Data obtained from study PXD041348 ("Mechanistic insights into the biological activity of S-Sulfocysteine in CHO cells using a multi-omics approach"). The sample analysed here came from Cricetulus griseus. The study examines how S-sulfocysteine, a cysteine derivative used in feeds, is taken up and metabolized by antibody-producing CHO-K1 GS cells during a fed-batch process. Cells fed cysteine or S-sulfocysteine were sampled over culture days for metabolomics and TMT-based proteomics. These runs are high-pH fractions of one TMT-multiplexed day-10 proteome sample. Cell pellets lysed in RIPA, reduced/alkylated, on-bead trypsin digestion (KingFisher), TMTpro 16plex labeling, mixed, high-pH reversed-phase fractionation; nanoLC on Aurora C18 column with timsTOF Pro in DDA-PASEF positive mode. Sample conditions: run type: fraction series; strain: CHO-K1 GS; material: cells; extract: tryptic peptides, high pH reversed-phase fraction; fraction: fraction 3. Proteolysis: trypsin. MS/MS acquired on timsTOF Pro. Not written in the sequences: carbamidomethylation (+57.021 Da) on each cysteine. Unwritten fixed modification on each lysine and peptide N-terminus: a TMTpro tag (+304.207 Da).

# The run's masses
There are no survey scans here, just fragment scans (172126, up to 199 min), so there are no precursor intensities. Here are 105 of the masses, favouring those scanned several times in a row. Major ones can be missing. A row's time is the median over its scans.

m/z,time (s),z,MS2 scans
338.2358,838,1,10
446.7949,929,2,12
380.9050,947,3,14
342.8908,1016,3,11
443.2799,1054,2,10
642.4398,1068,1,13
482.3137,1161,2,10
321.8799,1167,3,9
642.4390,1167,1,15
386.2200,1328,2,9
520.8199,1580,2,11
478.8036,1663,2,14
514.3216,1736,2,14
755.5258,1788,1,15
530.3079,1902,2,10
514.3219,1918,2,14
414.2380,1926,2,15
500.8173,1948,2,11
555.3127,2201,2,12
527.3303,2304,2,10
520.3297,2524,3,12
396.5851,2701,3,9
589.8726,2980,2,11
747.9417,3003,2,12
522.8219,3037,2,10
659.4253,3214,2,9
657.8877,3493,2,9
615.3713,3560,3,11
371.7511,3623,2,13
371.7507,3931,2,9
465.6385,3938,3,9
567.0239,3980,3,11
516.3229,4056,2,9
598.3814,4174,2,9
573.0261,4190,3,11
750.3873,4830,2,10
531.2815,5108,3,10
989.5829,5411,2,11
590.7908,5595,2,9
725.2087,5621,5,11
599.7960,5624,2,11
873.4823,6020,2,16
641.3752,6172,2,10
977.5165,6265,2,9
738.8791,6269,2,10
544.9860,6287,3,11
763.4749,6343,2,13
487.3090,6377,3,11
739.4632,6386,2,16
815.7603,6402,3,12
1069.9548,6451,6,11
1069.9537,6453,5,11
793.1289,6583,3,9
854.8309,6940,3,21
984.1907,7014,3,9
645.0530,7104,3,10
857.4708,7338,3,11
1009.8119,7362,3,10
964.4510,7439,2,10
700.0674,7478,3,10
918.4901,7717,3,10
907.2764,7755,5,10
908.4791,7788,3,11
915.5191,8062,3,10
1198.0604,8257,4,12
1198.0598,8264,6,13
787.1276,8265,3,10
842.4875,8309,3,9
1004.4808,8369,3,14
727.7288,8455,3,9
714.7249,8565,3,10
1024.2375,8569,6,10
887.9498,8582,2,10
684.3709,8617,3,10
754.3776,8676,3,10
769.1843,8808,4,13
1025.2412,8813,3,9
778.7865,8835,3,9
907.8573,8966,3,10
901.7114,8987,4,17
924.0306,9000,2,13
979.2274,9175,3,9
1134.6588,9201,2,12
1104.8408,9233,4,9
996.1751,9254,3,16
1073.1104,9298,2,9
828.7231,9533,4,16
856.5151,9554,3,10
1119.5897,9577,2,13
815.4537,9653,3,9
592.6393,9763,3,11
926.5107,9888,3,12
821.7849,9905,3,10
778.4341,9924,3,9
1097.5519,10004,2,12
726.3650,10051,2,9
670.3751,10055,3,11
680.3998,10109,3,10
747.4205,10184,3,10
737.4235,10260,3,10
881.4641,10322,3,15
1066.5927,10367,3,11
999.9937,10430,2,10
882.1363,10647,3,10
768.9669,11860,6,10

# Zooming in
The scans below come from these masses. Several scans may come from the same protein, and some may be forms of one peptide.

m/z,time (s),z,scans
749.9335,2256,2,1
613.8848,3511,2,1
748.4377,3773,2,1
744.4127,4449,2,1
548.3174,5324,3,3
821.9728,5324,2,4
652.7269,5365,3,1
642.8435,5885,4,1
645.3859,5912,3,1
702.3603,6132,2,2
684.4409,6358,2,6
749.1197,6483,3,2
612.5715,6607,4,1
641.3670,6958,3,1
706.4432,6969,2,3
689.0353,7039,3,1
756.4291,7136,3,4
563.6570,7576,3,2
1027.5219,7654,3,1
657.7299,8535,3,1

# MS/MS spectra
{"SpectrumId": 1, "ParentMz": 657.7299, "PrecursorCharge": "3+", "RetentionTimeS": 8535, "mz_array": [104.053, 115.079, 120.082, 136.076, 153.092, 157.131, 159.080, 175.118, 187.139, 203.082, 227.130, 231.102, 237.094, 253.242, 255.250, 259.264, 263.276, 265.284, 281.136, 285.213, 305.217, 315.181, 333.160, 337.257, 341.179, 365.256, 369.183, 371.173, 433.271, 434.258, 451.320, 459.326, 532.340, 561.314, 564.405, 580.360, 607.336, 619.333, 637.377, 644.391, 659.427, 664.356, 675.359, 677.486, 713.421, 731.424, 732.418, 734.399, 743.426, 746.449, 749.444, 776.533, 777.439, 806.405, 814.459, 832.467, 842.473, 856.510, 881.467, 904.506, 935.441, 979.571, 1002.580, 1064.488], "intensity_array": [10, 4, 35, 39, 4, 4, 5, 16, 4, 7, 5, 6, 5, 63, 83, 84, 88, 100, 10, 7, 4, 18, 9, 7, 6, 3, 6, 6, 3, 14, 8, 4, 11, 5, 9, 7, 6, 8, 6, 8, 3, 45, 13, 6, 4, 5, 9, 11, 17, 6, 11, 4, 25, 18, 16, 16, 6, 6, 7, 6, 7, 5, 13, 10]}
Top candidate: EPLSTIGLIYEK
Conf.: firm, 99%
Fragment ions: [(136.076, "immonium Y"), (743.426, "y3"), (814.459, "b5-H2O"), (832.467, "b5"), (434.258, "b1"), (1002.580, "b7"), (644.391, "b3"), (451.320, "y1"), (580.360, "y2"), (856.510, "y4"), (731.424, "b4"), (713.421, "b4-H2O"), (305.217, "cleaved tag")]
Probable second peptide in the scan: STGGGLMEEMNAMLAR, 3+, precursor 657.99. Ions: y1 175.118, y5 561.314, b4 607.336, b5 664.356, y6 675.359, b6 777.439, y7 806.405, y8 935.441, y9 1064.488

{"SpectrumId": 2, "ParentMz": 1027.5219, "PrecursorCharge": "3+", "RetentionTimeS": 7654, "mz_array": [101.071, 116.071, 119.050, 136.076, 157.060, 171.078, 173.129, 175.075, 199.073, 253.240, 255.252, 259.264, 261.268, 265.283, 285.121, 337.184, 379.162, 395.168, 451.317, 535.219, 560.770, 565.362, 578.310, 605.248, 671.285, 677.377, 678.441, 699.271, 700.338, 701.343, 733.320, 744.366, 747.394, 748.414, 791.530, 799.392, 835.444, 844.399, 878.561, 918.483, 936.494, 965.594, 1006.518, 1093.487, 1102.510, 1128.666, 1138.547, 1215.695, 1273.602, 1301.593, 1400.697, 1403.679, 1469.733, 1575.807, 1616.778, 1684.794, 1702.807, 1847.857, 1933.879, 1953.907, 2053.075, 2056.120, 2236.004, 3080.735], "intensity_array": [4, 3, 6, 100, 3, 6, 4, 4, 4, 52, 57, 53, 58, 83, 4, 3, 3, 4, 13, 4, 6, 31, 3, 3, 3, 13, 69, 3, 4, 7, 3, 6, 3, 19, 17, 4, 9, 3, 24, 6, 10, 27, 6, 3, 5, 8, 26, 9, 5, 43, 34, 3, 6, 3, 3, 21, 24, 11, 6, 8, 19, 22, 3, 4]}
Top candidate: EGSVASTSDYVSQSYSYSSILNK
Conf.: firm, 99%
Fragment ions: [(136.076, "immonium Y"), (678.441, "y3"), (565.362, "y2"), (965.594, "y6"), (1138.547, "b9"), (1702.807, "b14"), (878.561, "y5"), (1684.794, "b14-H2O"), (748.414, "b5"), (791.530, "y4"), (451.317, "y1"), (677.377, "b4"), (1847.857, "b15-H2O"), (936.494, "b7"), (835.444, "b6"), (1215.695, "y8"), (1128.666, "y7"), (918.483, "b7-H2O"), (101.071, "immonium Q"), (379.162, "int QSY"), (578.310, "b3")]

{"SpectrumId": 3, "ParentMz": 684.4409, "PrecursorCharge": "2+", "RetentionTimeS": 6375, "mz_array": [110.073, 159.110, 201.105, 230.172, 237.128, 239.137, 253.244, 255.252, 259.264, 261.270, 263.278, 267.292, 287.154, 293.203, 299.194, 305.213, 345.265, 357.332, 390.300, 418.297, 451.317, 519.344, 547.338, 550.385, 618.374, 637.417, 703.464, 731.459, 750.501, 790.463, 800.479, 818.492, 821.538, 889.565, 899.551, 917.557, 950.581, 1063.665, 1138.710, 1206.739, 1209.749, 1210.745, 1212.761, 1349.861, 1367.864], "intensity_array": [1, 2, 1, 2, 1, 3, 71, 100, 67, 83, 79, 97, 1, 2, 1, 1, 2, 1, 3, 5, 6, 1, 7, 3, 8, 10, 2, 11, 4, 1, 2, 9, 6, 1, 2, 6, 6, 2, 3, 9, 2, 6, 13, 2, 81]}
Top candidate: LEALSVK
Conf.: fair, 65%
Other candidates: IEAISVK, speculative, 25%
The sequence fits with Ile and with Leu.
Fragment ions for the leading candidate: [(1367.864, "prec"), (731.459, "b4"), (637.417, "y3"), (818.492, "b5"), (618.374, "b3"), (547.338, "b2"), (821.538, "y5"), (950.581, "y6"), (451.317, "y1"), (917.557, "b6"), (418.297, "b1"), (750.501, "y4"), (390.300, "a1"), (550.385, "y2"), (899.551, "b6-H2O"), (800.479, "b5-H2O"), (703.464, "a4"), (305.213, "cleaved tag"), (519.344, "a2"), (889.565, "a6")]

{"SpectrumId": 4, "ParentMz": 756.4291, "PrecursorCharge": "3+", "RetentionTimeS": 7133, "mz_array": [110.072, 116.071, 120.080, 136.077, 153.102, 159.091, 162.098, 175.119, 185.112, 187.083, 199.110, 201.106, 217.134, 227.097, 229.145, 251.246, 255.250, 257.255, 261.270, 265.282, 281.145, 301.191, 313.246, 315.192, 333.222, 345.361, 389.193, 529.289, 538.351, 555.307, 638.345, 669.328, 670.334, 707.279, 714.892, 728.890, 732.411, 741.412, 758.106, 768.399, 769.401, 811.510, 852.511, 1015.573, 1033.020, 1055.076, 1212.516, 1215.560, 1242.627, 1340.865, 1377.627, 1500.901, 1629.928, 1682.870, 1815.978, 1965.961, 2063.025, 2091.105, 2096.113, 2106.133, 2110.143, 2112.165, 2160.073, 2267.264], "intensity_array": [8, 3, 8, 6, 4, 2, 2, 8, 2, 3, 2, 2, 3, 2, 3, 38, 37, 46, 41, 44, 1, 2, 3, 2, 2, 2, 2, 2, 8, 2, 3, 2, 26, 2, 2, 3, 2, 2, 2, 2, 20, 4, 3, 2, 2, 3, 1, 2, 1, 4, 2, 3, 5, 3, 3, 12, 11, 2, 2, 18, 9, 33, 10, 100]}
Top candidate: FADECPKPELLAIR
Conf.: fair, 75%
Fragment ions: [(2267.264, "prec"), (175.119, "y1"), (120.080, "immonium F"), (1629.928, "y11"), (811.510, "y7"), (1340.865, "y9"), (1500.901, "y10"), (728.890, "b7(2+)"), (1682.870, "b9"), (638.345, "b3"), (1815.978, "y13"), (768.399, "b8-H2O(2+)")]

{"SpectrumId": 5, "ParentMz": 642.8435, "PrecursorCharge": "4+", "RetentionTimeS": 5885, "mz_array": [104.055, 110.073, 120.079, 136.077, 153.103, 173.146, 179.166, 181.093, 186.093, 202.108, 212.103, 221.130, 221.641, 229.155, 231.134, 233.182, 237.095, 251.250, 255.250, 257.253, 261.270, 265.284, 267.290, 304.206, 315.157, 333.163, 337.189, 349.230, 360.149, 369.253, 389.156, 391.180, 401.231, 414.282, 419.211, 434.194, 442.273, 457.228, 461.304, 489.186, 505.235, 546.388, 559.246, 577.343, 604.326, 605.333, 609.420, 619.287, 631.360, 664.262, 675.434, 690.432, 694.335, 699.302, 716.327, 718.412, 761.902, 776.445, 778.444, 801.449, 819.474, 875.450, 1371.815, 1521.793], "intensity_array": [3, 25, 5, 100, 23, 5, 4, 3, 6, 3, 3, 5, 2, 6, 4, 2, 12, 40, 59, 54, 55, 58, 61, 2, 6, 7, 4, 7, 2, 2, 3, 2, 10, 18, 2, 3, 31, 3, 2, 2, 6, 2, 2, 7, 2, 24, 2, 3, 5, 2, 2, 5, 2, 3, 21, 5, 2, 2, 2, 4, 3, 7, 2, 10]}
Top candidate: HYITPMMELKPNAGSDR
Conf.: firm, 99%
Fragment ions: [(136.077, "immonium Y"), (442.273, "b1"), (110.073, "immonium H"), (605.333, "b2"), (716.327, "y7"), (414.282, "a1"), (401.231, "b4-H2O(2+)"), (1521.793, "y11"), (875.450, "y13(2+)"), (577.343, "a2"), (505.235, "y5"), (631.360, "y9(2+)"), (718.412, "b3"), (690.432, "a3"), (801.449, "b4-H2O"), (104.055, "immonium M"), (619.287, "y6"), (434.194, "y4"), (699.302, "y7-NH3"), (819.474, "b4"), (221.641, "b1(2+)"), (360.149, "y3-NH3"), (675.434, "int ELK")]

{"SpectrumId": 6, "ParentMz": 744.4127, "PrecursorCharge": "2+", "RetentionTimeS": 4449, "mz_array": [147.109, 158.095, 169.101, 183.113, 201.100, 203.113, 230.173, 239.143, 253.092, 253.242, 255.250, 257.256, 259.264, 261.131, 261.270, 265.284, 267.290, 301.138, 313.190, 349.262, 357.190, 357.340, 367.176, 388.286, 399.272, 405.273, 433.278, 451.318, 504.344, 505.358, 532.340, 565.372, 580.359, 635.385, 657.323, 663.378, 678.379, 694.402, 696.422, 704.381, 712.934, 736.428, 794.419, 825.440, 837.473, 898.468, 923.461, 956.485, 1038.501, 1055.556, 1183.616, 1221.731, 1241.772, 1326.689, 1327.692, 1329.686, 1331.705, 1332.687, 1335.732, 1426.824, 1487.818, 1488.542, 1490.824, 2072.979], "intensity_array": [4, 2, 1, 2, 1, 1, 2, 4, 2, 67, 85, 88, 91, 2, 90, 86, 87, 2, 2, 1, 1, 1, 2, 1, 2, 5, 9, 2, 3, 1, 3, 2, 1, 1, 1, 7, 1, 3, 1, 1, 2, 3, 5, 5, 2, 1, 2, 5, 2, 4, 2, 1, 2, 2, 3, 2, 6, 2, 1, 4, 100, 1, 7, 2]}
Top candidate: QVMMENK
Conf.: good, 90%
Fragment ions: [(1487.818, "prec"), (663.378, "b3"), (956.485, "y5"), (825.440, "y4"), (794.419, "b4"), (405.273, "a1"), (1055.556, "y6"), (532.340, "b2"), (694.402, "y3"), (504.344, "a2"), (923.461, "b5"), (451.318, "y1"), (635.385, "a3")]

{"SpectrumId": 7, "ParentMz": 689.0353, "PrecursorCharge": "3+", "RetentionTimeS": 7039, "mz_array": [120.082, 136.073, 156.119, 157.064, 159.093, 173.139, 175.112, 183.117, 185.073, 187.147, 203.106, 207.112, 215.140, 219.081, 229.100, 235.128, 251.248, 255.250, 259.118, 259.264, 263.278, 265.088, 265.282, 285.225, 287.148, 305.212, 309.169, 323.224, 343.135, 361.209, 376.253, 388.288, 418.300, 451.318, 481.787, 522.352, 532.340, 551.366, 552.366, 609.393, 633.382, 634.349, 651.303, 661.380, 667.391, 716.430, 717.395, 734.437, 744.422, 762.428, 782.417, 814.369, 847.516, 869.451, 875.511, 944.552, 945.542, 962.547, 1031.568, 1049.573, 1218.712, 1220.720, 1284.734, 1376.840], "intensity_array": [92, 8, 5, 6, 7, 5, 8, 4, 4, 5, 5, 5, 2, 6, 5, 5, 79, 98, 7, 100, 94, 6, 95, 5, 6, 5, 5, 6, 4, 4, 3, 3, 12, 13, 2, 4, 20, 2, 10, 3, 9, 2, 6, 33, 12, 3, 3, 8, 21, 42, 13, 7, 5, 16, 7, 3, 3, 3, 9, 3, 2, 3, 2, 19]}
Top candidate: LNETLSSFSDDTK
Conf.: firm, 99%
Fragment ions: [(120.082, "immonium F"), (762.428, "b4"), (661.380, "b3"), (744.422, "b4-H2O"), (532.340, "b2"), (869.451, "y5"), (782.417, "y4"), (451.318, "y1"), (667.391, "y3"), (418.300, "b1"), (552.366, "y2"), (1031.568, "b7-H2O"), (633.382, "a3"), (734.437, "a4"), (875.511, "b5"), (305.212, "cleaved tag"), (847.516, "a5"), (1049.573, "b7"), (962.547, "b6")]

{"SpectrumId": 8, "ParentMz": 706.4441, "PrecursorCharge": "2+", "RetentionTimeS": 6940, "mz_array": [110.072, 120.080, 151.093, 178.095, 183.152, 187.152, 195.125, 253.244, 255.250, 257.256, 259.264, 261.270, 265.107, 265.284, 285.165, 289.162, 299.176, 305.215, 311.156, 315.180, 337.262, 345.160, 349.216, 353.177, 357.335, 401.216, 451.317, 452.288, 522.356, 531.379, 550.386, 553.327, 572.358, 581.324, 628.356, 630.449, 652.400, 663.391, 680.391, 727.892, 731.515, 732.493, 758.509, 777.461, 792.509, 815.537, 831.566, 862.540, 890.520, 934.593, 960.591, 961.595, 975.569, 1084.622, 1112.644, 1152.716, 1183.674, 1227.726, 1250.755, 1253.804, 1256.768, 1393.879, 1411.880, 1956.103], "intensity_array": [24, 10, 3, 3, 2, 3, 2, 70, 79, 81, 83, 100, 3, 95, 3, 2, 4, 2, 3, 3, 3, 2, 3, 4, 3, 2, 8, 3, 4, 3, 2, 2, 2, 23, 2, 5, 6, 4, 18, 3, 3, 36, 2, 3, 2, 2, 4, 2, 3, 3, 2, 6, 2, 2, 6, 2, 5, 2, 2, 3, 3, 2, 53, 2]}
Top candidate: FEVPIAK
Conf.: good, 90%
Fragment ions: [(1411.880, "prec"), (732.493, "y4"), (581.324, "b2"), (680.391, "b3"), (120.080, "immonium F"), (451.317, "y1"), (652.400, "a3"), (522.356, "y2"), (831.566, "y5"), (452.288, "b1"), (890.520, "b5"), (777.461, "b4"), (553.327, "a2"), (960.591, "y6"), (305.215, "cleaved tag"), (862.540, "a5")]

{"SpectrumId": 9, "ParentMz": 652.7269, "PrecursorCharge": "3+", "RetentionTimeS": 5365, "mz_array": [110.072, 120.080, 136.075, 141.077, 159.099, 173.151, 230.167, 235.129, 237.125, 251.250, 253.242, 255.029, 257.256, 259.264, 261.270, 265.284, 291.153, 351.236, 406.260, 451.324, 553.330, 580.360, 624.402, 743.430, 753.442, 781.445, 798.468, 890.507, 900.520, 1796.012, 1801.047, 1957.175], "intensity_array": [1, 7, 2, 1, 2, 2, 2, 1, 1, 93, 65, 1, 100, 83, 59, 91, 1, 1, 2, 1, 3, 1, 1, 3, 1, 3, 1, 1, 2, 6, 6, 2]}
Top candidate: TFVEKYEK
Conf.: good, 90%
Fragment ions: [(120.080, "immonium F"), (743.430, "y3"), (781.445, "b4"), (553.330, "b2"), (406.260, "b1"), (136.075, "immonium Y"), (624.402, "a3"), (753.442, "b7(2+)"), (451.324, "y1"), (580.360, "y2")]

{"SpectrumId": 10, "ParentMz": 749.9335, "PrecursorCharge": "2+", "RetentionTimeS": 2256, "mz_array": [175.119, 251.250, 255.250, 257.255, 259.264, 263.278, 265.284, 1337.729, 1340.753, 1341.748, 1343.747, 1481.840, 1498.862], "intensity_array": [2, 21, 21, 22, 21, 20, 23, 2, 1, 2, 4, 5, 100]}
Top candidate: KVAECQR
Conf.: tentative, 60%
Fragment ions: [(1498.862, "prec"), (175.119, "y1")]

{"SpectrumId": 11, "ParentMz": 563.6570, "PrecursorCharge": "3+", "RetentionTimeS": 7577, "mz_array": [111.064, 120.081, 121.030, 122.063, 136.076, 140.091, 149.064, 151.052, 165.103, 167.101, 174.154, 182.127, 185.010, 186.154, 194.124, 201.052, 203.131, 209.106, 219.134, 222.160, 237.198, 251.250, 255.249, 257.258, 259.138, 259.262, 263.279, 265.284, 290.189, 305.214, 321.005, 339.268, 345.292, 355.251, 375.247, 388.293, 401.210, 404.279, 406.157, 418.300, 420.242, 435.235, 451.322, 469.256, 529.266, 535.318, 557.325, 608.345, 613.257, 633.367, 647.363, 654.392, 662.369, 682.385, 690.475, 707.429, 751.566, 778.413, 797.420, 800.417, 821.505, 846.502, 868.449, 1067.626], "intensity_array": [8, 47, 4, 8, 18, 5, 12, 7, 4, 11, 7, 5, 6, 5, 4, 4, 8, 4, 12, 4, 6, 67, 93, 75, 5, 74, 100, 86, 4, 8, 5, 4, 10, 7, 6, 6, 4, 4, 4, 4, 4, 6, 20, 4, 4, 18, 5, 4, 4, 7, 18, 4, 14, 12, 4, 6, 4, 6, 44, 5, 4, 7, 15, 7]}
Top candidate: VMFDALEQK
Conf.: firm, 99%
Fragment ions: [(120.081, "immonium F"), (797.420, "b4"), (451.322, "y1"), (535.318, "b2"), (868.449, "b5"), (682.385, "b3"), (305.214, "cleaved tag"), (404.279, "b1"), (290.189, "y2(2+)"), (821.505, "y4"), (654.392, "a3")]

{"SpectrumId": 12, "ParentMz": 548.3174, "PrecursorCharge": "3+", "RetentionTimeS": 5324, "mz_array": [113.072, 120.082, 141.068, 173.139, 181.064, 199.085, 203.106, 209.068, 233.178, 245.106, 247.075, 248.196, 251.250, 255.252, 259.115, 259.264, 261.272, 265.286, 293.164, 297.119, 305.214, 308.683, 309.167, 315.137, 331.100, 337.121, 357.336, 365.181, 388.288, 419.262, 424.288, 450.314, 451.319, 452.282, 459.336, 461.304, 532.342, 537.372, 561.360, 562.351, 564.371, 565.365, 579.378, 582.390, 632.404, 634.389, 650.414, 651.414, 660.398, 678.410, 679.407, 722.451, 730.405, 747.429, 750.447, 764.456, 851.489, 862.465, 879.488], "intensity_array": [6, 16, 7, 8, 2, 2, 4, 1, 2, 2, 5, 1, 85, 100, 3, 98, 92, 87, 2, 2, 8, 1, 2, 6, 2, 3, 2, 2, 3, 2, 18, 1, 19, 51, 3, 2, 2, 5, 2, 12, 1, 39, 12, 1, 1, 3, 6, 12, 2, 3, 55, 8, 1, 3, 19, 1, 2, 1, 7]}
Top candidate: FLNAENAQK
Conf.: firm, 99%
Fragment ions: [(679.407, "b3"), (452.282, "b1"), (565.365, "b2"), (451.319, "y1"), (750.447, "b4"), (424.288, "a1"), (120.082, "immonium F"), (651.414, "a3"), (562.351, "y2-NH3"), (579.378, "y2"), (305.214, "cleaved tag"), (722.451, "a4"), (879.488, "b5"), (650.414, "y3"), (537.372, "a2"), (747.429, "y4-NH3"), (851.489, "a5"), (862.465, "b5-NH3"), (764.456, "y4"), (632.404, "y3-H2O")]

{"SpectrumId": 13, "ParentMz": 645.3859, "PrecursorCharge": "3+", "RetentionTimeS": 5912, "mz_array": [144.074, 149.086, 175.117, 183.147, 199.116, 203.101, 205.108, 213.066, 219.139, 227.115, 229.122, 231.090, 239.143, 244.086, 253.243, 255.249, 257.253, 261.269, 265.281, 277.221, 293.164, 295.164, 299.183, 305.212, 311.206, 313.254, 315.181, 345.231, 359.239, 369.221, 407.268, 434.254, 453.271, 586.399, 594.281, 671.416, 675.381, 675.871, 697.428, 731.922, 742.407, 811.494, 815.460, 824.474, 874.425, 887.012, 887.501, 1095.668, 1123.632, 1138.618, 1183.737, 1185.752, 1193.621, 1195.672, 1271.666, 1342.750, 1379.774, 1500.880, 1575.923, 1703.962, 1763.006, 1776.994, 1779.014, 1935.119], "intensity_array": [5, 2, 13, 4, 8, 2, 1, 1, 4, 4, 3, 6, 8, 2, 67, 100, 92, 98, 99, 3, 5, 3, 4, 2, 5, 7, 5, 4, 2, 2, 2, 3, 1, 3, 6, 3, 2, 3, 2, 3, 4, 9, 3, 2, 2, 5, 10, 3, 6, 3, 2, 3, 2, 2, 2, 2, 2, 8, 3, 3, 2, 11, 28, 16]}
Top candidate: ECPKPELLAIR
Conf.: fair, 65%
Fragment ions: [(175.117, "y1"), (811.494, "y7"), (1500.880, "y10"), (1123.632, "b4"), (594.281, "b2"), (815.460, "b9-NH3(2+)"), (731.922, "b7(2+)"), (1575.923, "b8"), (434.254, "b1"), (675.381, "b6(2+)"), (359.239, "y3"), (305.212, "cleaved tag"), (697.428, "y6-NH3")]

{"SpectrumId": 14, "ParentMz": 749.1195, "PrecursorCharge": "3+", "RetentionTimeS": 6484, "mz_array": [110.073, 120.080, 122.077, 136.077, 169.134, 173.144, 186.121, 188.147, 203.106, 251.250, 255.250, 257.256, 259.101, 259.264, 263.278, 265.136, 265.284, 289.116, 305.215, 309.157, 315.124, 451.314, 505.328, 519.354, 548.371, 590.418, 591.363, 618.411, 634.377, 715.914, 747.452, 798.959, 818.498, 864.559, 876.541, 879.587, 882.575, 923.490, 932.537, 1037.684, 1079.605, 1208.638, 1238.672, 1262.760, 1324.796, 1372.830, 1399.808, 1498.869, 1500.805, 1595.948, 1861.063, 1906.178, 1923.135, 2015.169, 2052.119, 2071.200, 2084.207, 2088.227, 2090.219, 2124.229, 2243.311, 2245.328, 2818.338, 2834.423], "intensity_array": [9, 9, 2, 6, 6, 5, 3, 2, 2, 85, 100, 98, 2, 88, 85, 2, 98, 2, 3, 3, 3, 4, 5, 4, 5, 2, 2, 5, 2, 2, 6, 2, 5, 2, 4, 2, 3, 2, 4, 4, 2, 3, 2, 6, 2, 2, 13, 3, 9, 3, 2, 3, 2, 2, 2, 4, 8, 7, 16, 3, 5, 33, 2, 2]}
Top candidate: SLLEANFEPGKK
Conf.: good, 90%
Fragment ions: [(2245.328, "prec"), (120.080, "immonium F"), (747.452, "b4"), (818.498, "b5"), (618.411, "b3"), (505.328, "b2"), (1037.684, "y4"), (519.354, "y4(2+)"), (932.537, "b6"), (451.314, "y1"), (1498.869, "y8"), (305.215, "cleaved tag"), (1208.638, "b8"), (590.418, "a3"), (1079.605, "b7")]

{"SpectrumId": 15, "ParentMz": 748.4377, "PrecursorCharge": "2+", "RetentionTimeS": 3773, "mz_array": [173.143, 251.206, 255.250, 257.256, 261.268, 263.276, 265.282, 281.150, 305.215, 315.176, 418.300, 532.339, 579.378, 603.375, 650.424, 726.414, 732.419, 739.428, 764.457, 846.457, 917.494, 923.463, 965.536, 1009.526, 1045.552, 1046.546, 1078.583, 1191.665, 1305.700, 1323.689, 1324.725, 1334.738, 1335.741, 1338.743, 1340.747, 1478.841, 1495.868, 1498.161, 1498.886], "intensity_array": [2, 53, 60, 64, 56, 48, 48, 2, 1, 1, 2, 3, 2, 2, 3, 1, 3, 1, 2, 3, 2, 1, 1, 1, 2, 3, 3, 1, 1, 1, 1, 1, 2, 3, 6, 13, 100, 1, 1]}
Against scan 12, the neutral mass is about 147.07 Da lighter. Shared peaks include scan 12's y2, y3 and y4. Shifted by that mass: scan 12's b2 to 418.300 (b1 here), b3 to 532.339 (b2 here), b4 to 603.375 (b3 here), b5 to 732.419 (b4 here).
Top candidate: LNAENAQK
Conf.: good, 90%
Fragment ions: [(1495.868, "prec"), (732.419, "b4"), (650.424, "y3"), (846.457, "b5"), (532.339, "b2"), (1078.583, "y7"), (579.378, "y2"), (603.375, "b3"), (917.494, "b6"), (764.457, "y4"), (1045.552, "b7"), (418.300, "b1"), (305.215, "cleaved tag"), (739.428, "prec-H2O(2+)")]

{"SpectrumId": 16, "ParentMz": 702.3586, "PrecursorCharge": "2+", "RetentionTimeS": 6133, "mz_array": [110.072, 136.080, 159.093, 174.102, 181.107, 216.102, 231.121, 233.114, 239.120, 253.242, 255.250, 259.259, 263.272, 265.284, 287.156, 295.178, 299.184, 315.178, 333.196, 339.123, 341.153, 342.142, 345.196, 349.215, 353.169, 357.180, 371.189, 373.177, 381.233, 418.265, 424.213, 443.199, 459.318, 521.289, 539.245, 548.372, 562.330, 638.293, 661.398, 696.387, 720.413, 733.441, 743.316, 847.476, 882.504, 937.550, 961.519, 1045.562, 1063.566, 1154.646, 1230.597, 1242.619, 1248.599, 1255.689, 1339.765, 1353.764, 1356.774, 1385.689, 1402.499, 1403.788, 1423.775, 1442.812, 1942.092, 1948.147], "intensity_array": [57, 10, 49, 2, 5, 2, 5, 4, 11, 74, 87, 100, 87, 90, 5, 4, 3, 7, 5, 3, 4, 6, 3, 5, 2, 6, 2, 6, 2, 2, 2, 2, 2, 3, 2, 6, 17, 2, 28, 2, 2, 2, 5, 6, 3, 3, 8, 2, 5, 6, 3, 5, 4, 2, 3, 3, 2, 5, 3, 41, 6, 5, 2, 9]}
Top candidate: AWVWNTHAD
Conf.: speculative, 25%
Fragment ions: [(110.072, "immonium H"), (159.093, "immonium W"), (661.398, "b3"), (562.330, "b2"), (961.519, "b5"), (847.476, "b4"), (342.142, "y3"), (743.316, "y6")]

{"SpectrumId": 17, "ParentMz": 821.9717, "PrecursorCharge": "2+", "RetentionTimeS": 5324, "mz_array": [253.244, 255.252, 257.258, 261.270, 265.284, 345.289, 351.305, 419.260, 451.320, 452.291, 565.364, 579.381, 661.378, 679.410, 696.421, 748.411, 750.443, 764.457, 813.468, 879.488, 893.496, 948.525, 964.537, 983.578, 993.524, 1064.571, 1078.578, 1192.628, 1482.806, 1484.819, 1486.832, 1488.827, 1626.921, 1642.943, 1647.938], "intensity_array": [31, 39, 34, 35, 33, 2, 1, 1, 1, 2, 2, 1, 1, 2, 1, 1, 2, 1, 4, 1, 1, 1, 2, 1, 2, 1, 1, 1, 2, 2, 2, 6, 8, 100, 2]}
Same neutral mass as scan 12, in a different charge state and at about the same time. The peaks in common include scan 12's b2, b3, b4, b5, y1, y2 and y4.
Top candidate: FLNAENAQK
Conf.: good, 90%
Fragment ions: [(1642.943, "prec"), (813.468, "prec-NH3(2+)"), (565.364, "b2"), (964.537, "y6"), (993.524, "b6"), (750.443, "b4"), (679.410, "b3"), (1078.578, "y7"), (764.457, "y4"), (1064.571, "b7"), (451.320, "y1"), (879.488, "b5"), (1192.628, "b8"), (579.381, "y2"), (893.496, "y5")]

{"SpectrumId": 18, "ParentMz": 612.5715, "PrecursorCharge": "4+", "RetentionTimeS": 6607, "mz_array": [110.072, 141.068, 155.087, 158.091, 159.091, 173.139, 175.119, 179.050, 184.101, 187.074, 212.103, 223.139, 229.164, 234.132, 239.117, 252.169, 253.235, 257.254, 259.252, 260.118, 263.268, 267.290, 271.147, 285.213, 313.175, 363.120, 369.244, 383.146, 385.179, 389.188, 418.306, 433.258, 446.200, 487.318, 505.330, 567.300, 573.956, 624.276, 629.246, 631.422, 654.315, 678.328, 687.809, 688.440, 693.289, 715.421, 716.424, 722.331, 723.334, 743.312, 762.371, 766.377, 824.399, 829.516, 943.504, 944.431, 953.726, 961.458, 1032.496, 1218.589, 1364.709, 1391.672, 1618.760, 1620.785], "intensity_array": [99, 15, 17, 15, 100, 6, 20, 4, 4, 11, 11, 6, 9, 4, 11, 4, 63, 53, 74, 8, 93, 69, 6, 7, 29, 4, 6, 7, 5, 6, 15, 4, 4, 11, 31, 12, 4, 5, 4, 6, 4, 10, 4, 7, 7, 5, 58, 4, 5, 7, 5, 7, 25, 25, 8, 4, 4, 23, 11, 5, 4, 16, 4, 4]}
Top candidate: LSPGGLLADTWAHQEGTHPR
Conf.: firm, 99%
Fragment ions: [(159.091, "immonium W"), (110.072, "immonium H"), (716.424, "b5"), (505.330, "b2"), (829.516, "b6"), (824.399, "y7"), (961.458, "y8"), (175.119, "y1"), (158.091, "y1-NH3"), (567.300, "y5"), (1032.496, "y9"), (487.318, "b2-H2O"), (212.103, "int PGG"), (678.328, "y6-H2O"), (1618.760, "y14"), (944.431, "y8-NH3")]

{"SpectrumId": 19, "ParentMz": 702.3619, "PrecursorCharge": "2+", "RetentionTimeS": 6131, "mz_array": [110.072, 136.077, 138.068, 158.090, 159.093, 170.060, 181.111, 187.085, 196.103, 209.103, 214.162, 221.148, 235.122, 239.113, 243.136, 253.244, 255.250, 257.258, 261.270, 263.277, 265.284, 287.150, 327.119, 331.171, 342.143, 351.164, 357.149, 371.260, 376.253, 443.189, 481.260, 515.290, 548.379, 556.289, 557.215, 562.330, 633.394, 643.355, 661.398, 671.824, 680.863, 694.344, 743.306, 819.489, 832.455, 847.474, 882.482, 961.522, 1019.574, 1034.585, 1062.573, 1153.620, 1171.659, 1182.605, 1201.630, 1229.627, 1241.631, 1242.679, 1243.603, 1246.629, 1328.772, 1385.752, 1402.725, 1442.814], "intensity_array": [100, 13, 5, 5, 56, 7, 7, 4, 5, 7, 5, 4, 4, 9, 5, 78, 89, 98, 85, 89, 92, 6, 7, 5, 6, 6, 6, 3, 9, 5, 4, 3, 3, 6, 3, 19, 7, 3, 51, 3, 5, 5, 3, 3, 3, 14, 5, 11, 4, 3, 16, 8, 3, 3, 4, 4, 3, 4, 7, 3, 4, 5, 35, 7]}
Top candidate: AWVWNTHAD
Conf.: good, 90%
Fragment ions: [(110.072, "immonium H"), (159.093, "immonium W"), (661.398, "b3"), (562.330, "b2"), (1062.573, "b6"), (847.474, "b4"), (961.522, "b5"), (376.253, "b1"), (633.394, "a3"), (342.143, "y3"), (443.189, "y4"), (1182.605, "b7-NH3"), (743.306, "y6"), (819.489, "a4")]

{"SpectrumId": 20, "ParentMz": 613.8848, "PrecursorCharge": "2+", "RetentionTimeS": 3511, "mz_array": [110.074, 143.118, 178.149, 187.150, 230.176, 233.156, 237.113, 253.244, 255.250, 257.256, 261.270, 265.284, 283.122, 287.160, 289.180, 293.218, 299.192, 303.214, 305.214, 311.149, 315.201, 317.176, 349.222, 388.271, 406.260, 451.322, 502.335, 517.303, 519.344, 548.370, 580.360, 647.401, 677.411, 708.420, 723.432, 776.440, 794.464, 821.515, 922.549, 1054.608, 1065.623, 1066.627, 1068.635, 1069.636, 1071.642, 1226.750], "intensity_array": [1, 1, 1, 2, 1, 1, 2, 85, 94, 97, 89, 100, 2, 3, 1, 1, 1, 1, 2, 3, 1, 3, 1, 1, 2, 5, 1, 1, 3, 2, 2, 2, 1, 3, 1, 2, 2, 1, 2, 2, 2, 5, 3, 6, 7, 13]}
Top candidate: no reliable match

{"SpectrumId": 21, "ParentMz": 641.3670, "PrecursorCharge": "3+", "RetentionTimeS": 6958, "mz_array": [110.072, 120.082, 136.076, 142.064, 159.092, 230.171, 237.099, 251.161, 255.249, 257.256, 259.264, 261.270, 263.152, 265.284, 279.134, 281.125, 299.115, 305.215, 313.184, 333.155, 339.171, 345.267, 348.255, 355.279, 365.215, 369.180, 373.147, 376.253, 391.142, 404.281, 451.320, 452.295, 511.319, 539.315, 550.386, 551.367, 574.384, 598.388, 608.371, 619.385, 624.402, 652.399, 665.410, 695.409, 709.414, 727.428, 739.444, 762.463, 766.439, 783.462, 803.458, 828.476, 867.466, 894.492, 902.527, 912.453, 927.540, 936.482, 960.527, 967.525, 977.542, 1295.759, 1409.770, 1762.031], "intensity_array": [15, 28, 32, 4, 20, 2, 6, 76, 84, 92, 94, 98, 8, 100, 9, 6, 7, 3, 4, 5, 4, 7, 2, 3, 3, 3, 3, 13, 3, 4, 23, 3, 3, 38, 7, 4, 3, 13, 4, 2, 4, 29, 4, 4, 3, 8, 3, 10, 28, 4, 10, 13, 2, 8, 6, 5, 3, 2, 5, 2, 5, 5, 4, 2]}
Top candidate: AYLNQTVTEFK
Conf.: firm, 99%
Fragment ions: [(539.315, "b2"), (136.076, "immonium Y"), (652.399, "b3"), (120.082, "immonium F"), (766.439, "b4"), (451.320, "y1"), (376.253, "b1"), (598.388, "y2"), (828.476, "y4"), (894.492, "b5"), (727.428, "y3"), (977.542, "b6-H2O"), (624.402, "a3"), (927.540, "y5"), (709.414, "y3-H2O"), (511.319, "a2"), (305.215, "cleaved tag"), (348.255, "a1")]

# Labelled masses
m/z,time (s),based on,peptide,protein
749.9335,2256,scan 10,KVAECQR (uncertain),"Cdc37, if the peptide is right"
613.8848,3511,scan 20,no label,-
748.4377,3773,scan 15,LNAENAQK,Ran-specific GTPase-activating protein (A0A061I7C8)
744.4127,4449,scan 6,QVMMENK,Usp47
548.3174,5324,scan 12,FLNAENAQK,Ran-specific GTPase-activating protein (A0A061I7C8)
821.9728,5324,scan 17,FLNAENAQK,Ran-specific GTPase-activating protein (A0A061I7C8)
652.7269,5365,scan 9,TFVEKYEK,Cdc37
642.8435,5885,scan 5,HYITPMMELKPNAGSDR,Ran-specific GTPase-activating protein (A0A061I7C8)
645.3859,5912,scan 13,ECPKPELLAIR (uncertain),"Ran-specific GTPase-activating protein (A0A061I7C8), if the peptide is right"
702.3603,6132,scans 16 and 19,AWVWNTHAD,Ran-specific GTPase-activating protein (A0A061I7C8)
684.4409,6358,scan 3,LEALSVK (I or L uncertain),Ran-specific GTPase-activating protein (A0A061I7C8)
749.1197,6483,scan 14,SLLEANFEPGKK,Usp47
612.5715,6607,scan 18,LSPGGLLADTWAHQEGTHPR,Serine/threonine-protein kinase TBK1 (A0A8C2LUS8)
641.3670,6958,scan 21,AYLNQTVTEFK,Usp47
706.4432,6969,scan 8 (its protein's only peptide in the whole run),FEVPIAK,Commd5 (rests on one peptide)
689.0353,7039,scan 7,LNETLSSFSDDTK,Usp47
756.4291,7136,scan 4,FADECPKPELLAIR (uncertain),"Ran-specific GTPase-activating protein (A0A061I7C8), if the peptide is right"
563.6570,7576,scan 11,VMFDALEQK,Usp47
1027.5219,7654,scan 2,EGSVASTSDYVSQSYSYSSILNK,Usp47
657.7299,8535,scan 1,EPLSTIGLIYEK,Serine/threonine-protein kinase TBK1 (A0A8C2LUS8)

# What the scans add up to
- Scans 1 and 18: 2 peptides of Serine/threonine-protein kinase TBK1 (LOC100770091, A0A8C2LUS8). These scans cover residues 385-396 and 526-545 of its 729 residues.
- Scans 2, 6, 7, 11, 14 and 21: 6 peptides of Ubiquitin carboxyl-terminal hydrolase 47 (Usp47, A0A9J7FV92). These scans cover residues 91-102, 140-162, 259-267, 619-625, 736-746 and 1097-1109 of its 1375 residues.
- Scans 3, 5, 12, 15, 17 and 19: 5 peptides of Ran-specific GTPase-activating protein (H671_4g12087, A0A061I7C8). These scans cover residues 120-145, 160-168 and 201-207 of its 221 residues. Scans 4, 13 and 16 may belong here too.